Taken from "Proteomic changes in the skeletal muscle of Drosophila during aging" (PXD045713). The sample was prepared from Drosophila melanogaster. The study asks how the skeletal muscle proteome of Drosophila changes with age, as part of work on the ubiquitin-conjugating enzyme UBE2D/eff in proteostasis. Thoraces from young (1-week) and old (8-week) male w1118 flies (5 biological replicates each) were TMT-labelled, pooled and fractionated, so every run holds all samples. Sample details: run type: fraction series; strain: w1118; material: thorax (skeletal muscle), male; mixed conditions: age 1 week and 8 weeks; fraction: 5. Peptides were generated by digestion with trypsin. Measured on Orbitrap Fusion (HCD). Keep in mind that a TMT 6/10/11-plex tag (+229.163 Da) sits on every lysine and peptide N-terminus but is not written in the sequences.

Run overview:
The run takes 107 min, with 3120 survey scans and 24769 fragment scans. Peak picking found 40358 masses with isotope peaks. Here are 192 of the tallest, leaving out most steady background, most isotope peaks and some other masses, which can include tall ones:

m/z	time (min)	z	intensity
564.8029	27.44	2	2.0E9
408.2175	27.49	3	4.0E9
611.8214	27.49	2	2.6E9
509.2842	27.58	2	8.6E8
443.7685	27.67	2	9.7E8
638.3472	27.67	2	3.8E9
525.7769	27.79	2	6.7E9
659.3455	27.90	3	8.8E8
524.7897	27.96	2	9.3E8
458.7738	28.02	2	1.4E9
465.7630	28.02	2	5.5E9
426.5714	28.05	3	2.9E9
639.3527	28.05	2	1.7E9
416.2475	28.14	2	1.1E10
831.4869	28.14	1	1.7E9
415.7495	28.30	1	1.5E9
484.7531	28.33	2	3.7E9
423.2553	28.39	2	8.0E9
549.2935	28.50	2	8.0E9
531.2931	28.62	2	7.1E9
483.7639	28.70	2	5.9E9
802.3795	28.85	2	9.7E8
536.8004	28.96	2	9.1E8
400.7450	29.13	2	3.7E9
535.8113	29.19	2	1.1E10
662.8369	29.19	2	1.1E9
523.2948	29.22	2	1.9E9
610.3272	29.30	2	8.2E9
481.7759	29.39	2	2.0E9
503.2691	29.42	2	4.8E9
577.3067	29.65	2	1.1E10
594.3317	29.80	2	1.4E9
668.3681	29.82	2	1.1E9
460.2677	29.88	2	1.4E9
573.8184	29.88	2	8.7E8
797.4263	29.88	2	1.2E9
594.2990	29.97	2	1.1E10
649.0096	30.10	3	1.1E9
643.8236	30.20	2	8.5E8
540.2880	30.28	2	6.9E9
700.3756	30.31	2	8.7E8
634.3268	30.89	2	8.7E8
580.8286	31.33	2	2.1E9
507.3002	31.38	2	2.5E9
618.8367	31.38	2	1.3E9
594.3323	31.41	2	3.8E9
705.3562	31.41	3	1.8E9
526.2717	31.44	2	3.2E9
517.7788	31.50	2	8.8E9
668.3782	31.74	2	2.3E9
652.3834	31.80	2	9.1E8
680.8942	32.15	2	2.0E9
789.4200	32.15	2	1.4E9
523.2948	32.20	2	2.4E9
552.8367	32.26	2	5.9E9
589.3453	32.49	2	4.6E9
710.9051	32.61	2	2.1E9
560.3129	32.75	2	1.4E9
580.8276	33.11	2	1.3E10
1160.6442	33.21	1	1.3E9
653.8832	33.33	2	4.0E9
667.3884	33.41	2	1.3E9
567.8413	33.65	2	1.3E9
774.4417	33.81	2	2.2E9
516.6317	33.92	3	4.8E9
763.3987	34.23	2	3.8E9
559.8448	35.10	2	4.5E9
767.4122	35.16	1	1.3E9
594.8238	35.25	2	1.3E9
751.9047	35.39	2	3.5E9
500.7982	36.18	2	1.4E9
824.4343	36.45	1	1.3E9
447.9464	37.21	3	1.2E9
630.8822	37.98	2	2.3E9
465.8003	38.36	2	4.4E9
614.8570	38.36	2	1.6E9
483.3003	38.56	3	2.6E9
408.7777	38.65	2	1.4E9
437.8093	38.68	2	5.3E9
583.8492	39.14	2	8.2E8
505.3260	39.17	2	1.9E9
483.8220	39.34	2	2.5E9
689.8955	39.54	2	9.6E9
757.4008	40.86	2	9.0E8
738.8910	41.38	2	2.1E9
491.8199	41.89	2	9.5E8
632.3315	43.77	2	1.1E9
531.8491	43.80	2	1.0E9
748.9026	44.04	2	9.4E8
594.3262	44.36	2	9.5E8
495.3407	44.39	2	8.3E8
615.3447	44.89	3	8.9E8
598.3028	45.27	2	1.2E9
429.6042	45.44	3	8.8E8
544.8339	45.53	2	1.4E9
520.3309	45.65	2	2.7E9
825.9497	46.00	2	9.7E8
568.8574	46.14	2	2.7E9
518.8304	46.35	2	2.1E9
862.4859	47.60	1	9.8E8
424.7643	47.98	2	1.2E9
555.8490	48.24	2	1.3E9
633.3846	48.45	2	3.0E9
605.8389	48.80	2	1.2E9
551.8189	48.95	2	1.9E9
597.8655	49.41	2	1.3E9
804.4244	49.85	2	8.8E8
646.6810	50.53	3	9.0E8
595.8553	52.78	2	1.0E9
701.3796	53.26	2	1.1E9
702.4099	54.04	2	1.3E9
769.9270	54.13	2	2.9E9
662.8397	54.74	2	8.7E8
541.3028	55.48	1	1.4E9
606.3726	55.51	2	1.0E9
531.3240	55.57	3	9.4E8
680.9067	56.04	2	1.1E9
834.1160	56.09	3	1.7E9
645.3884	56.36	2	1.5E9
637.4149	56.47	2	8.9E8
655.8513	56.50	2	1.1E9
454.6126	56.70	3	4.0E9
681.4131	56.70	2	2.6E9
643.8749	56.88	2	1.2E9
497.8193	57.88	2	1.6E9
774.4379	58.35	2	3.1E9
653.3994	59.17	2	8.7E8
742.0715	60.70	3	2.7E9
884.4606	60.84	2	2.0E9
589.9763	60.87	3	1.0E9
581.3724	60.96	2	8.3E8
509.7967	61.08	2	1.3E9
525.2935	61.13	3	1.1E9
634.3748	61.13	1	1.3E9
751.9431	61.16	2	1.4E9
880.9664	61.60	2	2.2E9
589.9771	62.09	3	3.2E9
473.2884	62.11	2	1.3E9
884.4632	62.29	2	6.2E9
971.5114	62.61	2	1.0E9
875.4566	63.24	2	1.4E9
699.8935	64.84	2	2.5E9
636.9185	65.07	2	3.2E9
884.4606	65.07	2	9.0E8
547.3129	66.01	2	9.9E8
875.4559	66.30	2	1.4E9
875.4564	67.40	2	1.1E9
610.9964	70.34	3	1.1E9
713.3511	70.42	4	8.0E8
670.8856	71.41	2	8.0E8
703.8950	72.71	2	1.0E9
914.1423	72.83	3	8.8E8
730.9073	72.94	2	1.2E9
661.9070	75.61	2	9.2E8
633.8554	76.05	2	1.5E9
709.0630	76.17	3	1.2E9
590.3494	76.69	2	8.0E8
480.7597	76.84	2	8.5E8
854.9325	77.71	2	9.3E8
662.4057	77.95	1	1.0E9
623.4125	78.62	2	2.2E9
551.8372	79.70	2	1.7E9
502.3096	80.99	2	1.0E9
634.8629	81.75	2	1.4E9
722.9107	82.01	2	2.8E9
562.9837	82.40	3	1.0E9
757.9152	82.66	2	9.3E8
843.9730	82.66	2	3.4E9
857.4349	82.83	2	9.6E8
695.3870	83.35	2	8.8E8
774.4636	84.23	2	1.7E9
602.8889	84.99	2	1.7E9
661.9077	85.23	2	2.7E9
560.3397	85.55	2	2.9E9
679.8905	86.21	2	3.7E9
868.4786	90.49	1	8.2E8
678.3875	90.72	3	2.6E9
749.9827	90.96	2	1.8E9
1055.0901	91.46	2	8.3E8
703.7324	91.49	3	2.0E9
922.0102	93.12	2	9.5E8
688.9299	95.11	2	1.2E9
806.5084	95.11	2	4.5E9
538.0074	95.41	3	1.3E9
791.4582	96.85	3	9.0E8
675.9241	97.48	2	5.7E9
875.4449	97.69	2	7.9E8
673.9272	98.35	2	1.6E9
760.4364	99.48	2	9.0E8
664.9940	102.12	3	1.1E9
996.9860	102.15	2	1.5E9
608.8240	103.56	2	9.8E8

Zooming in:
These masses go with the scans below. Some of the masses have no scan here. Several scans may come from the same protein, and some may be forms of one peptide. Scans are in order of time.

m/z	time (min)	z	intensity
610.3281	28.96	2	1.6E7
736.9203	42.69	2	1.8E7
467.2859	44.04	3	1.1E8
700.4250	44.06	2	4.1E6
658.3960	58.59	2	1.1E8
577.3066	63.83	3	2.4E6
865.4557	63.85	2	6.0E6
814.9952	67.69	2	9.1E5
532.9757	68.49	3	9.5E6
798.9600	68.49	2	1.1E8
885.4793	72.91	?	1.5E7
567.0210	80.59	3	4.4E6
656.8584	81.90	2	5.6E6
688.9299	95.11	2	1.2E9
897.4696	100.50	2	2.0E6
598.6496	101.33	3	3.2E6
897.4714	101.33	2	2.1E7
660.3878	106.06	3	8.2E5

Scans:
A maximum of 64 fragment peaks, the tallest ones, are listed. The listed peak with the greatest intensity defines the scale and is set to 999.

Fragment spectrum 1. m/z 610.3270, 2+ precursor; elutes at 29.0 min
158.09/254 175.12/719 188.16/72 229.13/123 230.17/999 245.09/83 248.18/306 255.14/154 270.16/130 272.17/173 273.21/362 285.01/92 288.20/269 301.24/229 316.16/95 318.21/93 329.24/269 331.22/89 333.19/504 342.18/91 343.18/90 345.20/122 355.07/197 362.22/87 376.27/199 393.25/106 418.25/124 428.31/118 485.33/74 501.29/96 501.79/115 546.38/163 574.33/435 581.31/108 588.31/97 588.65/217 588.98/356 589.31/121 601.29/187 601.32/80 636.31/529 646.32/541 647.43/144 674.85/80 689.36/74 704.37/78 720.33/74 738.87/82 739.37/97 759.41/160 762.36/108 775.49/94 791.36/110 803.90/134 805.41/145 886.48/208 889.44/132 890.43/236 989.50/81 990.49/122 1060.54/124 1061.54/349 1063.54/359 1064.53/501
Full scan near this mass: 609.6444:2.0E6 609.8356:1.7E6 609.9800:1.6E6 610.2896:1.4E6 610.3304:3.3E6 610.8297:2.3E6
Peaks accounted for: 175.12 is y1, 333.19 is y3, 574.33 is y5, 689.36 is y6, 889.44 is y8, 331.22 is b1, 646.32 is b4, 759.41 is b5, 158.09 is y1-NH3, 229.13 is y2-NH3, 316.16 is y3-NH3, 601.32 is precursor-H2O++, 230.17 is cleaved tag
Candidate peptides:
#1 TAEDLQSAR: almost certain

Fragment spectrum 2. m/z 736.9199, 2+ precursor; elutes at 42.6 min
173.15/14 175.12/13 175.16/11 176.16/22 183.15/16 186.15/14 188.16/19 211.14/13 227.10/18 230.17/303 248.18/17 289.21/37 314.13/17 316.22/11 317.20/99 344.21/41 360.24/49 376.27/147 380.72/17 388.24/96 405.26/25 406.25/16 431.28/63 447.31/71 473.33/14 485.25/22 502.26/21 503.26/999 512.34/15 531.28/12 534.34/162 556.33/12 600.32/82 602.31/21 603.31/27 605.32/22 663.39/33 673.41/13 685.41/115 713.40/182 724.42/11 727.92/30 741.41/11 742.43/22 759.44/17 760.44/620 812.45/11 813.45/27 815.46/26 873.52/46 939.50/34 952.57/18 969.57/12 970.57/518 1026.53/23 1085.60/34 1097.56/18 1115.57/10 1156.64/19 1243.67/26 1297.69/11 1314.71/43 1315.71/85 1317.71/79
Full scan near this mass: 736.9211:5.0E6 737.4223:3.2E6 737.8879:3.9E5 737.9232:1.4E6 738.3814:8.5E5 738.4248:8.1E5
Peaks accounted for: 376.27 is y1, 447.31 is y2, 534.34 is y3, 663.39 is y4, 760.44 is y5, 380.72 is y5++, 873.52 is y6, 970.57 is y7, 1085.60 is y8, 1156.64 is y9, 317.20 is b1, 388.24 is b2, 503.26 is b3, 600.32 is b4, 713.40 is b5, 939.50 is b7, 1026.53 is b8, 1097.56 is b9, 742.43 is y5-H2O, 952.57 is y7-H2O, 485.25 is b3-H2O, 289.21 is a1, 360.24 is a2, 685.41 is a5, 727.92 is precursor-H2O++, 183.15 is int(PL-CO), 211.14 is int(PL), 227.10 is int(PE), 314.13 is int(PES), 230.17 is cleaved tag
Candidate peptides:
#1 SADPLPESAK: almost certain

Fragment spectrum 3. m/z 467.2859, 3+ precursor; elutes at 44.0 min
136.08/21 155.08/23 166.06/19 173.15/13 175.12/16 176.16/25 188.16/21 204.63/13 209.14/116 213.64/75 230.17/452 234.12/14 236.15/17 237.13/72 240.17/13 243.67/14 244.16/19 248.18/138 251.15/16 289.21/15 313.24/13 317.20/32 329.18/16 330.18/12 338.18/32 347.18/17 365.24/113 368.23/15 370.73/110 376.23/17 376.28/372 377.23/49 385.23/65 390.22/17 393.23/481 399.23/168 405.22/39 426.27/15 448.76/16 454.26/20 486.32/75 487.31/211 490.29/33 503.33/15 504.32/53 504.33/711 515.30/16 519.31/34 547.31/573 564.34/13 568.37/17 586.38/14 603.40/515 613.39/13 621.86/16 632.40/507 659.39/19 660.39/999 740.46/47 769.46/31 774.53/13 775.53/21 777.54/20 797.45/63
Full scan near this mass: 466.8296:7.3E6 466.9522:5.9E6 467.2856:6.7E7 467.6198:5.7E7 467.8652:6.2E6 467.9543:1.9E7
Peaks accounted for: 376.28 is y1, 504.33 is y2, 603.40 is y3, 740.46 is y4, 370.73 is y4++, 504.32 is y7++, 393.23 is b1, 490.29 is b2, 547.31 is b3, 660.39 is b4, 797.45 is b5, 399.23 is b5++, 448.76 is b6++, 486.32 is y2-H2O, 487.31 is y2-NH3, 244.16 is y2-NH3++, 586.38 is y3-NH3, 390.22 is b5-H2O++, 365.24 is a1, 519.31 is a3, 632.40 is a4, 769.46 is a5, 155.08 is int(PG), 209.14 is int(HV-CO), 237.13 is int(HV), 251.15 is int(LH), 405.22 is int(PGLH), 136.08 is imm Y, 230.17 is cleaved tag
Candidate peptides:
#1 YPGLHVQK: almost certain

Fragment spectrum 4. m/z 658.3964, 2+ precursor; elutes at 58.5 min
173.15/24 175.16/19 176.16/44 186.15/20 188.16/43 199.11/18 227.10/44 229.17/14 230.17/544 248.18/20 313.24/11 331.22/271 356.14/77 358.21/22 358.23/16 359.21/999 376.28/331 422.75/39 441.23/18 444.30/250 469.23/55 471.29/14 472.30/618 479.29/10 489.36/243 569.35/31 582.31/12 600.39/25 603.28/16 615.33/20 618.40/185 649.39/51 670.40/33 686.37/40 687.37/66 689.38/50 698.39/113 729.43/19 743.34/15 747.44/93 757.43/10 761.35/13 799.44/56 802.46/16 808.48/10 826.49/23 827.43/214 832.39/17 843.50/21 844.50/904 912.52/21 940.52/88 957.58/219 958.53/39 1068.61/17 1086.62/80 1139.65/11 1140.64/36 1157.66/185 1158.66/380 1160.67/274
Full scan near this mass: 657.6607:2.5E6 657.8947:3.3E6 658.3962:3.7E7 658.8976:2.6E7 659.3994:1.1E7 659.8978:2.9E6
Peaks accounted for: 376.28 is y1, 489.36 is y2, 618.40 is y3, 747.44 is y4, 844.50 is y5, 422.75 is y5++, 957.58 is y6, 479.29 is y6++, 359.21 is b1, 472.30 is b2, 569.35 is b3, 698.39 is b4, 827.43 is b5, 940.52 is b6, 600.39 is y3-H2O, 729.43 is y4-H2O, 826.49 is y5-H2O, 331.22 is a1, 444.30 is a2, 670.40 is a4, 799.44 is a5, 912.52 is a6, 649.39 is precursor-H2O++, 199.11 is int(PE-CO), 227.10 is int(PE), 356.14 is int(PEE), 469.23 is int(LPEE), 230.17 is cleaved tag
Candidate peptides:
#1 ELPEELK: almost certain

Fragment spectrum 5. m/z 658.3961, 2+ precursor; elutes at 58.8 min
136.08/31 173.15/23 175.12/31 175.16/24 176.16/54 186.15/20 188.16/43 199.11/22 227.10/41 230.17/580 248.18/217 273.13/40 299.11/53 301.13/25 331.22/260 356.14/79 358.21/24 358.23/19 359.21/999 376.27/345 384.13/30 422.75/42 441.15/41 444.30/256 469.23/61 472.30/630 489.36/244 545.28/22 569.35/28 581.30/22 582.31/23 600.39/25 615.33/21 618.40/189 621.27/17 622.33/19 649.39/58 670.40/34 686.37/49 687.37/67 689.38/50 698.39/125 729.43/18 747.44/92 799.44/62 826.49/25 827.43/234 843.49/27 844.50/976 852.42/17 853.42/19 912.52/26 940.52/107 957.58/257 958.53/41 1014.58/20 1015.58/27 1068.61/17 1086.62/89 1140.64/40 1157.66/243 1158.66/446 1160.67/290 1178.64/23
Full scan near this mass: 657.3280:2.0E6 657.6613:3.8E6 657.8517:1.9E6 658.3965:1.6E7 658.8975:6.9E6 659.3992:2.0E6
Same precursor as scan 4 and at about the same time. The peaks in common include scan 4's b6, y1, y2, y3, y4, y5, y5++ and y6.
Peaks accounted for: 376.27 is y1, 489.36 is y2, 618.40 is y3, 747.44 is y4, 844.50 is y5, 422.75 is y5++, 957.58 is y6, 359.21 is b1, 472.30 is b2, 569.35 is b3, 698.39 is b4, 827.43 is b5, 940.52 is b6, 600.39 is y3-H2O, 729.43 is y4-H2O, 826.49 is y5-H2O, 331.22 is a1, 444.30 is a2, 670.40 is a4, 799.44 is a5, 912.52 is a6, 649.39 is precursor-H2O++, 199.11 is int(PE-CO), 227.10 is int(PE), 356.14 is int(PEE), 469.23 is int(LPEE), 230.17 is cleaved tag
Candidate peptides:
#1 ELPEELK: almost certain

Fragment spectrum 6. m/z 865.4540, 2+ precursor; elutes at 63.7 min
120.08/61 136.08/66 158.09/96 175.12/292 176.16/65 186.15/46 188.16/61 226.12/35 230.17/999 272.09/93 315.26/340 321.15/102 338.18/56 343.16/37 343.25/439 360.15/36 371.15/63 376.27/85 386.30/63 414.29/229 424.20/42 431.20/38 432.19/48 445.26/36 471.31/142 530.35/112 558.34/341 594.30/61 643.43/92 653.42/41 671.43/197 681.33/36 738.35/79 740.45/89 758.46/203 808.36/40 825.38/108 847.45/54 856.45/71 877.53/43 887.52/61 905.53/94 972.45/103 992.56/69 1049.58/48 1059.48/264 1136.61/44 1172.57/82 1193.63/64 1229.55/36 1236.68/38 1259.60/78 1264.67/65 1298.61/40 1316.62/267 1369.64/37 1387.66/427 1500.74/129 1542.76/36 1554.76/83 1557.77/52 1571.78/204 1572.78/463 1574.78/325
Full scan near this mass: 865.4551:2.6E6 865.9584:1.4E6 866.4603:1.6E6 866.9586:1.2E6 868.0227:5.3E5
Peaks accounted for: 175.12 is y1, 338.18 is y2, 594.30 is y5, 681.33 is y6, 738.35 is y7, 825.38 is y8, 972.45 is y9, 1059.48 is y10, 1172.57 is y11, 1259.60 is y12, 1316.62 is y13, 1387.66 is y14, 343.25 is b1, 414.29 is b2, 471.31 is b3, 558.34 is b4, 671.43 is b5, 758.46 is b6, 905.53 is b7, 992.56 is b8, 1049.58 is b9, 1136.61 is b10, 1193.63 is b11, 1264.67 is b12, 158.09 is y1-NH3, 321.15 is y2-NH3, 808.36 is y8-NH3, 1298.61 is y13-H2O, 1369.64 is y14-H2O, 653.42 is b5-H2O, 740.45 is b6-H2O, 887.52 is b7-H2O, 315.26 is a1, 386.30 is a2, 530.35 is a4, 643.43 is a5, 877.53 is a7, 1236.68 is a12, 856.45 is precursor-H2O++, 120.08 is imm F, 136.08 is imm Y, 230.17 is cleaved tag
Candidate peptides:
#1 LAGSISFSGSGAQYR: almost certain

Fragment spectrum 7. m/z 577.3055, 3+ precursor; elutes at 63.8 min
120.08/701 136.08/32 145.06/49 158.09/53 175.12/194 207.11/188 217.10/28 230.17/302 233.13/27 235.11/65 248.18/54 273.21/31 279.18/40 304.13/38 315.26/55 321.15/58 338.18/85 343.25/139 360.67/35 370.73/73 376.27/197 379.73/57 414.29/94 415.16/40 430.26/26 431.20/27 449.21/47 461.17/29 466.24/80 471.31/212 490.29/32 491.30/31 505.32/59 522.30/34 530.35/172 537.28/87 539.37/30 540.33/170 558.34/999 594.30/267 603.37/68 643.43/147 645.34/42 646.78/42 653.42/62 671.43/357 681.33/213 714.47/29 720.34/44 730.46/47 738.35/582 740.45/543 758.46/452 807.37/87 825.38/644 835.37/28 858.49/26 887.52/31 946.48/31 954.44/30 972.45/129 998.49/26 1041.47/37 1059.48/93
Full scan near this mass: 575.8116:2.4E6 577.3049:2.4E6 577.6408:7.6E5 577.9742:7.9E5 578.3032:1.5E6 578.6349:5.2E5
The same neutral mass as scan 6, in a different charge state and at about the same time. The peaks in common include that scan's y1, y2, y5, y6, y7, y8, y9 and y10.
Peaks accounted for: 175.12 is y1, 338.18 is y2, 466.24 is y3, 537.28 is y4, 594.30 is y5, 681.33 is y6, 738.35 is y7, 825.38 is y8, 972.45 is y9, 1059.48 is y10, 343.25 is b1, 414.29 is b2, 471.31 is b3, 558.34 is b4, 671.43 is b5, 758.46 is b6, 158.09 is y1-NH3, 321.15 is y2-NH3, 449.21 is y3-NH3, 720.34 is y7-H2O, 360.67 is y7-H2O++, 807.37 is y8-H2O, 954.44 is y9-H2O, 1041.47 is y10-H2O, 540.33 is b4-H2O, 653.42 is b5-H2O, 740.45 is b6-H2O, 887.52 is b7-H2O, 315.26 is a1, 530.35 is a4, 643.43 is a5, 730.46 is a6, 145.06 is int(GS), 207.11 is int(SF-CO), 217.10 is int(SF-H2O), 235.11 is int(SF), 120.08 is imm F, 136.08 is imm Y, 230.17 is cleaved tag
Candidate peptides:
#1 LAGSISFSGSGAQYR: almost certain

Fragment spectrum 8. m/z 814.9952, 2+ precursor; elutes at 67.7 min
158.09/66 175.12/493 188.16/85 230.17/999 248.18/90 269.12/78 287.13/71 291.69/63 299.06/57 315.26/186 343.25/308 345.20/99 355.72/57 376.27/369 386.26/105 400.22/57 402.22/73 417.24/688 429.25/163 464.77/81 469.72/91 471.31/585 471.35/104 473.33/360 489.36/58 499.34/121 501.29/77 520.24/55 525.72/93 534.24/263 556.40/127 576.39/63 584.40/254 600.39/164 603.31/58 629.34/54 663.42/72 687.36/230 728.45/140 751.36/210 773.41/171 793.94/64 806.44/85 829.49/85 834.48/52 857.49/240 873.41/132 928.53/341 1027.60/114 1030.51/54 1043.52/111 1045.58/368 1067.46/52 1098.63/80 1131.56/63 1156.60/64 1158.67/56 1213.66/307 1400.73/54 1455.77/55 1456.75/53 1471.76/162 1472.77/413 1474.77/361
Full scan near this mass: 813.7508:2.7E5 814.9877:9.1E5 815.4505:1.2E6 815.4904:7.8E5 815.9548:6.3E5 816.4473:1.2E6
Peaks accounted for: 376.27 is y1, 489.36 is y2, 576.39 is y3, 663.42 is y4, 834.48 is y6, 1045.58 is y8, 1158.67 is y9, 343.25 is b1, 471.31 is b2, 584.40 is b3, 471.35 is y2-H2O, 315.26 is a1, 556.40 is a3, 269.12 is int(PNG), 230.17 is cleaved tag
Candidate peptides:
#1 IQLPNGNSSIK: highly likely

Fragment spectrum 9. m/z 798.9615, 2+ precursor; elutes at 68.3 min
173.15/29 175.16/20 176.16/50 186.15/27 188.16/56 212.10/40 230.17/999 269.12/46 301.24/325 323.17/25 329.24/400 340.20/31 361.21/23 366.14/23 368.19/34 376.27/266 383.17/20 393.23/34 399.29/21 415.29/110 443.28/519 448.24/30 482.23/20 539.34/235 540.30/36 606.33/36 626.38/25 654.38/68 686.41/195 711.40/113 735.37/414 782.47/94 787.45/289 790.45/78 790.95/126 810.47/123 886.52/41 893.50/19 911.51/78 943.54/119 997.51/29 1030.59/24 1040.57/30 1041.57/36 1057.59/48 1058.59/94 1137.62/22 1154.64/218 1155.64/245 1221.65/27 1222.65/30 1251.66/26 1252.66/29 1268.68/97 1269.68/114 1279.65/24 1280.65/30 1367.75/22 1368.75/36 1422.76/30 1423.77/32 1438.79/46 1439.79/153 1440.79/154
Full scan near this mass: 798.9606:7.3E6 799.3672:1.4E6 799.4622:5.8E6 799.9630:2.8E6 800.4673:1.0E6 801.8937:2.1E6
Peaks accounted for: 376.27 is y1, 539.34 is y2, 686.41 is y3, 787.45 is y4, 886.52 is y5, 943.54 is y6, 1057.59 is y7, 1154.64 is y8, 1268.68 is y9, 329.24 is b1, 443.28 is b2, 654.38 is b4, 711.40 is b5, 810.47 is b6, 911.51 is b7, 1058.59 is b8, 1221.65 is b9, 1251.66 is y9-NH3, 893.50 is b7-H2O, 1040.57 is b8-H2O, 301.24 is a1, 415.29 is a2, 626.38 is a4, 782.47 is a6, 1030.59 is a8, 790.45 is precursor-NH3++, 212.10 is int(NP), 269.12 is int(PNG), 368.19 is int(PNGV), 383.17 is int(NPNG), 230.17 is cleaved tag, 790.95 is precursor-NH3++ isotope, 1041.57 is b8-H2O isotope, 1155.64 is y8 isotope, 1222.65 is b9 isotope, 1252.66 is y9-NH3 isotope, 1269.68 is y9 isotope
Candidate peptides:
#1 VNPNGVTFYK: almost certain

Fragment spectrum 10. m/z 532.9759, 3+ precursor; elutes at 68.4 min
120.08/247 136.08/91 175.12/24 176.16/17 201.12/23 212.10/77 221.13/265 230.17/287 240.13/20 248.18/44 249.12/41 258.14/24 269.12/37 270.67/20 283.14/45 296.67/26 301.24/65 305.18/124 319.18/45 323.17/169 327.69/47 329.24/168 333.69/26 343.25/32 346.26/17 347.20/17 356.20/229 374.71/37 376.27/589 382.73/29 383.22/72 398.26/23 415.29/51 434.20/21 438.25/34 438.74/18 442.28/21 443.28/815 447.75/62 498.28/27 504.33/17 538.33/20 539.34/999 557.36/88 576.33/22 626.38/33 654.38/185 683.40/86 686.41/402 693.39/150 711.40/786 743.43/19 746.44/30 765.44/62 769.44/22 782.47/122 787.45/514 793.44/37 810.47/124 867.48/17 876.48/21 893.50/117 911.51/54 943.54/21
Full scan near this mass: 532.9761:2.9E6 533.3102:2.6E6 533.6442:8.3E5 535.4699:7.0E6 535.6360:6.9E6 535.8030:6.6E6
Same neutral mass as scan 9, in a different charge state and at about the same time. Shared peaks include that scan's b5, b6, b7, y1, y2, y3, y4 and y6.
Peaks accounted for: 376.27 is y1, 539.34 is y2, 686.41 is y3, 787.45 is y4, 943.54 is y6, 329.24 is b1, 443.28 is b2, 654.38 is b4, 711.40 is b5, 810.47 is b6, 911.51 is b7, 769.44 is y4-H2O, 693.39 is b5-H2O, 793.44 is b6-NH3, 893.50 is b7-H2O, 301.24 is a1, 415.29 is a2, 626.38 is a4, 683.40 is a5, 782.47 is a6, 201.12 is int(VT), 212.10 is int(NP), 221.13 is int(TF-CO), 240.13 is int(GVT-H2O), 249.12 is int(TF), 258.14 is int(GVT), 269.12 is int(PNG), 120.08 is imm F, 136.08 is imm Y, 230.17 is cleaved tag
Candidate peptides:
#1 VNPNGVTFYK: almost certain

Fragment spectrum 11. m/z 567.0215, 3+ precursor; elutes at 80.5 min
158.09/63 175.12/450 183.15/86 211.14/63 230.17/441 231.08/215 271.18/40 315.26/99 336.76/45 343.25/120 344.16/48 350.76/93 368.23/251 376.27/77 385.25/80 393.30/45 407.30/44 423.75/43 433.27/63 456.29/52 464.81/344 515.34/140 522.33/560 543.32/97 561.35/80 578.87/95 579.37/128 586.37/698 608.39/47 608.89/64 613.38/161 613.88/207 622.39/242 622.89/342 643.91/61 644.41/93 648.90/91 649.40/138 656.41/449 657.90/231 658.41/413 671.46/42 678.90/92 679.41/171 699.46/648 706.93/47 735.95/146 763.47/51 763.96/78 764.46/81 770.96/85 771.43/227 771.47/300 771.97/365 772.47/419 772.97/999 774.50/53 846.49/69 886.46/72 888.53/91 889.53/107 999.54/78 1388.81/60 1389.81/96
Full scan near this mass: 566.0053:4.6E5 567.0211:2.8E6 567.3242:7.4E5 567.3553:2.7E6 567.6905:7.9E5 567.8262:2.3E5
Peaks accounted for: 175.12 is y1, 385.25 is y3, 456.29 is y4, 543.32 is y5, 656.41 is y6, 771.43 is y7, 886.46 is y8, 999.54 is y9, 678.90 is y10++, 343.25 is b1, 350.76 is b2++, 407.30 is b3++, 464.81 is b4++, 522.33 is b5++, 578.87 is b6++, 622.39 is b7++, 657.90 is b8++, 158.09 is y1-NH3, 271.18 is y2-NH3, 368.23 is y3-NH3, 613.38 is b7-H2O++, 648.90 is b8-H2O++, 315.26 is a1, 586.37 is int(KLD), 230.17 is cleaved tag, 579.37 is b6++ isotope, 613.88 is b7-H2O++ isotope, 622.89 is b7++ isotope, 649.40 is b8-H2O++ isotope
Candidate peptides:
#1 IKLDDLSAPLR: almost certain

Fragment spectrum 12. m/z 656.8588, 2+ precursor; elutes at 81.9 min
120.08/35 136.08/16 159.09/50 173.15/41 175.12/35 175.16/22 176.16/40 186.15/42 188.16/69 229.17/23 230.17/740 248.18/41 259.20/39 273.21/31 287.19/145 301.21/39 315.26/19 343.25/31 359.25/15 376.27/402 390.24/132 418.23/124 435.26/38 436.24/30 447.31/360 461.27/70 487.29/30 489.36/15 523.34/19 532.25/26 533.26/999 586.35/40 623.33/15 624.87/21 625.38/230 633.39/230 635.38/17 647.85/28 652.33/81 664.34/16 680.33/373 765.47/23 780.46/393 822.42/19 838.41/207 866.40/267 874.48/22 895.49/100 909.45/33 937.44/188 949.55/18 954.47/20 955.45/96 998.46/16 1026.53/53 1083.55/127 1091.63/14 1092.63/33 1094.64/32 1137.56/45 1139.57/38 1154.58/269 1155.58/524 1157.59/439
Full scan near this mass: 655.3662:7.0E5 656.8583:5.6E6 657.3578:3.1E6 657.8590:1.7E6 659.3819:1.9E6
Peaks accounted for: 376.27 is y1, 447.31 is y2, 633.39 is y3, 780.46 is y4, 895.49 is y5, 1026.53 is y6, 287.19 is b1, 418.23 is b2, 533.26 is b3, 680.33 is b4, 866.40 is b5, 937.44 is b6, 359.25 is y1-NH3, 259.20 is a1, 390.24 is a2, 652.33 is a4, 838.41 is a5, 909.45 is a6, 647.85 is precursor-H2O++, 120.08 is imm F, 159.09 is imm W, 230.17 is cleaved tag
Candidate peptides:
#1 GMDFWAK: almost certain

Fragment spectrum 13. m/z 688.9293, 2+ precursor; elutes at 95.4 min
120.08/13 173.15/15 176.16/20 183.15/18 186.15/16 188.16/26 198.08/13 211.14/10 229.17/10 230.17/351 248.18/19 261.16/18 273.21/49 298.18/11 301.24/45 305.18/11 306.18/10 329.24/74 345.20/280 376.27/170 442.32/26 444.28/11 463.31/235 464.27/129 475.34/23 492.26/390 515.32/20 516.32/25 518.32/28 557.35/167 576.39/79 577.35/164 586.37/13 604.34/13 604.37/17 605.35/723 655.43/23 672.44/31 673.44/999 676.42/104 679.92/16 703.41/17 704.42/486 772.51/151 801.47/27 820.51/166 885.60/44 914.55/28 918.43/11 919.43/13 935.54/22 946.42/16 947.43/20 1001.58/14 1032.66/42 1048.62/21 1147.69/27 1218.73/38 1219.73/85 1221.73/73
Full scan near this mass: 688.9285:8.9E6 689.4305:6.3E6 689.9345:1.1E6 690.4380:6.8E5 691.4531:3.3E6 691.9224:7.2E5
Peaks accounted for: 376.27 is y1, 463.31 is y2, 576.39 is y3, 673.44 is y4, 772.51 is y5, 885.60 is y6, 1032.66 is y7, 345.20 is b1, 492.26 is b2, 605.35 is b3, 704.42 is b4, 801.47 is b5, 914.55 is b6, 1001.58 is b7, 655.43 is y4-H2O, 464.27 is a2, 577.35 is a3, 676.42 is a4, 679.92 is precursor-H2O++, 183.15 is int(PI-CO), 211.14 is int(PI), 261.16 is int(FL), 298.18 is int(PIS), 120.08 is imm F, 230.17 is cleaved tag
Candidate peptides:
#1 DFLVPISK: almost certain

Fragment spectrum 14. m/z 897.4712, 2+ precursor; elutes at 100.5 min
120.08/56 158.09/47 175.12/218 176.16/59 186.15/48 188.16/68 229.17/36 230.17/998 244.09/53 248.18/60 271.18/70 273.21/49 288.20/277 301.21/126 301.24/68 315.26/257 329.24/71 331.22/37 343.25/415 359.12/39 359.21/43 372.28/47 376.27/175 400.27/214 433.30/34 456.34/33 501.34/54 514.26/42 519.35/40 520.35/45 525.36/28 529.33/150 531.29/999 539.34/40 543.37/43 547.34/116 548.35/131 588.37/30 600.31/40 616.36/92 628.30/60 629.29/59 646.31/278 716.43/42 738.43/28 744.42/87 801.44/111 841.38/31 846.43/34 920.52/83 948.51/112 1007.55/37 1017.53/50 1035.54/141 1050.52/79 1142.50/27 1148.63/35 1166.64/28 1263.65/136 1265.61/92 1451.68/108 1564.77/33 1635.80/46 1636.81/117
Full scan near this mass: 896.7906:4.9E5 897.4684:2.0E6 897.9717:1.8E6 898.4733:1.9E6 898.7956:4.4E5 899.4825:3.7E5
Peaks accounted for: 175.12 is y1, 288.20 is y2, 531.29 is y5, 646.31 is y6, 846.43 is y8, 1050.52 is y10, 1265.61 is y12, 1451.68 is y13, 343.25 is b1, 529.33 is b2, 616.36 is b3, 744.42 is b4, 801.44 is b5, 948.51 is b6, 1035.54 is b7, 1148.63 is b8, 1263.65 is b9, 158.09 is y1-NH3, 271.18 is y2-NH3, 514.26 is y5-NH3, 628.30 is y6-H2O, 629.29 is y6-NH3, 1017.53 is b7-H2O, 315.26 is a1, 501.34 is a2, 588.37 is a3, 716.43 is a4, 920.52 is a6, 1007.55 is a7, 244.09 is int(GGE), 359.12 is int(DGGE), 120.08 is imm F, 230.17 is cleaved tag
Candidate peptides:
#1 LWSQGFSIDGGELR: almost certain

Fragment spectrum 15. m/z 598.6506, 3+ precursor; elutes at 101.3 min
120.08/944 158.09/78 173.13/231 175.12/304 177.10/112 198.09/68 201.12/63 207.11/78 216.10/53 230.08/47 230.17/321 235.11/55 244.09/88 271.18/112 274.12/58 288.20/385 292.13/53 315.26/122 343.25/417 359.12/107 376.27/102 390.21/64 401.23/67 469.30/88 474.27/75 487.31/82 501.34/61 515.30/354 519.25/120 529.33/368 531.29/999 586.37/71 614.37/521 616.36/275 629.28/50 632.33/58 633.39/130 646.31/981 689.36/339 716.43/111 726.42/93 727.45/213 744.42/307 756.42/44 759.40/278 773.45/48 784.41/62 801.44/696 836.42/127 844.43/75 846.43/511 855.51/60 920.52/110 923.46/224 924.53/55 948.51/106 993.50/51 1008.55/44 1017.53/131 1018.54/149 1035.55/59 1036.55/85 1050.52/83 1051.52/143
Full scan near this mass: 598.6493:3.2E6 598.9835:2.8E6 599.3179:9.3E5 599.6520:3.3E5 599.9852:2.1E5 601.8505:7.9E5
The same neutral mass as scan 14, at another charge. The peaks in common include scan 14's b6, b7, y1, y2, y5, y6, y8 and y10.
Peaks accounted for: 175.12 is y1, 288.20 is y2, 474.27 is y4, 531.29 is y5, 646.31 is y6, 759.40 is y7, 846.43 is y8, 993.50 is y9, 1050.52 is y10, 343.25 is b1, 529.33 is b2, 616.36 is b3, 744.42 is b4, 801.44 is b5, 948.51 is b6, 1035.55 is b7, 158.09 is y1-NH3, 271.18 is y2-NH3, 629.28 is y6-NH3, 726.42 is b4-H2O, 784.41 is b5-NH3, 1017.53 is b7-H2O, 315.26 is a1, 501.34 is a2, 716.43 is a4, 773.45 is a5, 920.52 is a6, 173.13 is int(SI-CO), 198.09 is int(SQ-H2O), 201.12 is int(SI), 207.11 is int(FS-CO), 216.10 is int(SQ), 230.08 is int(DGG), 235.11 is int(FS), 244.09 is int(GGE), 274.12 is int(WS), 292.13 is int(GFS), 359.12 is int(DGGE), 120.08 is imm F, 230.17 is cleaved tag, 1018.54 is b7-H2O isotope
Candidate peptides:
#1 LWSQGFSIDGGELR: almost certain

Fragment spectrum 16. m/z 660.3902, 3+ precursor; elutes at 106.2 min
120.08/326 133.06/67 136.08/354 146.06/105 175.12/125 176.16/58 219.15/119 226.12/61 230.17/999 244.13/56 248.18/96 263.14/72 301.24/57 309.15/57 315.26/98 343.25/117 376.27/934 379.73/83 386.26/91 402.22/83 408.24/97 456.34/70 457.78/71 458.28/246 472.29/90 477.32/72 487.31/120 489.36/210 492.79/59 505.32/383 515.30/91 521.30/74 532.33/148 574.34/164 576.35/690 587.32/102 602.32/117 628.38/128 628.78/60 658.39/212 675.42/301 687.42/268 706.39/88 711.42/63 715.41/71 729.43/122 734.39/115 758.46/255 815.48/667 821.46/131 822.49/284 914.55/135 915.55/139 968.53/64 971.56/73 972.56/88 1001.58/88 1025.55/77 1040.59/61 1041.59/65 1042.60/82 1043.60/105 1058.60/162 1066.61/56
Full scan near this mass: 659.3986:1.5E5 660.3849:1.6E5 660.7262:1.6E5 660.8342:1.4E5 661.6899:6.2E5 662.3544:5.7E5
Peaks accounted for: 376.27 is y1, 505.32 is y2, 576.35 is y3, 675.42 is y4, 822.49 is y5, 386.26 is b2, 487.31 is b3, 574.34 is b4, 687.42 is b5, 758.46 is b6, 815.48 is b7, 914.55 is b8, 1001.58 is b9, 1058.60 is b10, 658.39 is y4-NH3, 1040.59 is b10-H2O, 226.12 is int(GVS-H2O), 244.13 is int(GVS), 120.08 is imm F, 230.17 is cleaved tag, 915.55 is b8 isotope, 1041.59 is b10-H2O isotope, 1042.60 is b10-H2O 2nd isotope, 1043.60 is b10-H2O 3rd isotope
Candidate peptides:
#1 GVTSLAGVSGVFVAEK: almost certain

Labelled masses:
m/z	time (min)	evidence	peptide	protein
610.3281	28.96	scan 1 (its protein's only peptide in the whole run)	TAEDLQSAR	Obp44a (rests on one peptide)
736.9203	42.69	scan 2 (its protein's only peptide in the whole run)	SADPLPESAK	Integral membrane protein 2 (Q9VPT9) (rests on one peptide)
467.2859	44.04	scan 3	YPGLHVQK	Gart
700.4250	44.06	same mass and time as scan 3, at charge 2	YPGLHVQK	Gart
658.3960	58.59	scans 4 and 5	ELPEELK	Gart
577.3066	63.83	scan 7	LAGSISFSGSGAQYR	Gart
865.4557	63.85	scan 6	LAGSISFSGSGAQYR	Gart
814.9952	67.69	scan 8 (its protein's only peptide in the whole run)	IQLPNGNSSIK	nuf-RB (rests on one peptide)
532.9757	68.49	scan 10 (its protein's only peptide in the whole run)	VNPNGVTFYK	Alpha-galactosidase (Q7K127) (rests on one peptide)
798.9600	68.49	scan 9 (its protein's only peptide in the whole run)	VNPNGVTFYK	Alpha-galactosidase (Q7K127) (rests on one peptide)
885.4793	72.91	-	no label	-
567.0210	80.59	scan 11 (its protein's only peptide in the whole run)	IKLDDLSAPLR	eIF4H1 (rests on one peptide)
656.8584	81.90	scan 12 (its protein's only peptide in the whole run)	GMDFWAK	Ufsp2 (rests on one peptide)
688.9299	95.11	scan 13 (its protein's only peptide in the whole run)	DFLVPISK	Crag (rests on one peptide)
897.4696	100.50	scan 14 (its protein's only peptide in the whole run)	LWSQGFSIDGGELR	p47 (rests on one peptide)
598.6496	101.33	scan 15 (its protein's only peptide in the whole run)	LWSQGFSIDGGELR	p47 (rests on one peptide)
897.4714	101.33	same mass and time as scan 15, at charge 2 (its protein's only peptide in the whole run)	LWSQGFSIDGGELR	p47 (rests on one peptide)
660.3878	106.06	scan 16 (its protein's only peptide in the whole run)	GVTSLAGVSGVFVAEK	Uncharacterized protein, isoform C (M9PHS8) (rests on one peptide)

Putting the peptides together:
- Scans 3, 4, 5, 6 and 7: 3 peptides of Trifunctional purine biosynthetic protein adenosine-3 (Gart, P00967). These scans cover residues 410-424, 804-810 and 1270-1277 of its 1353 residues.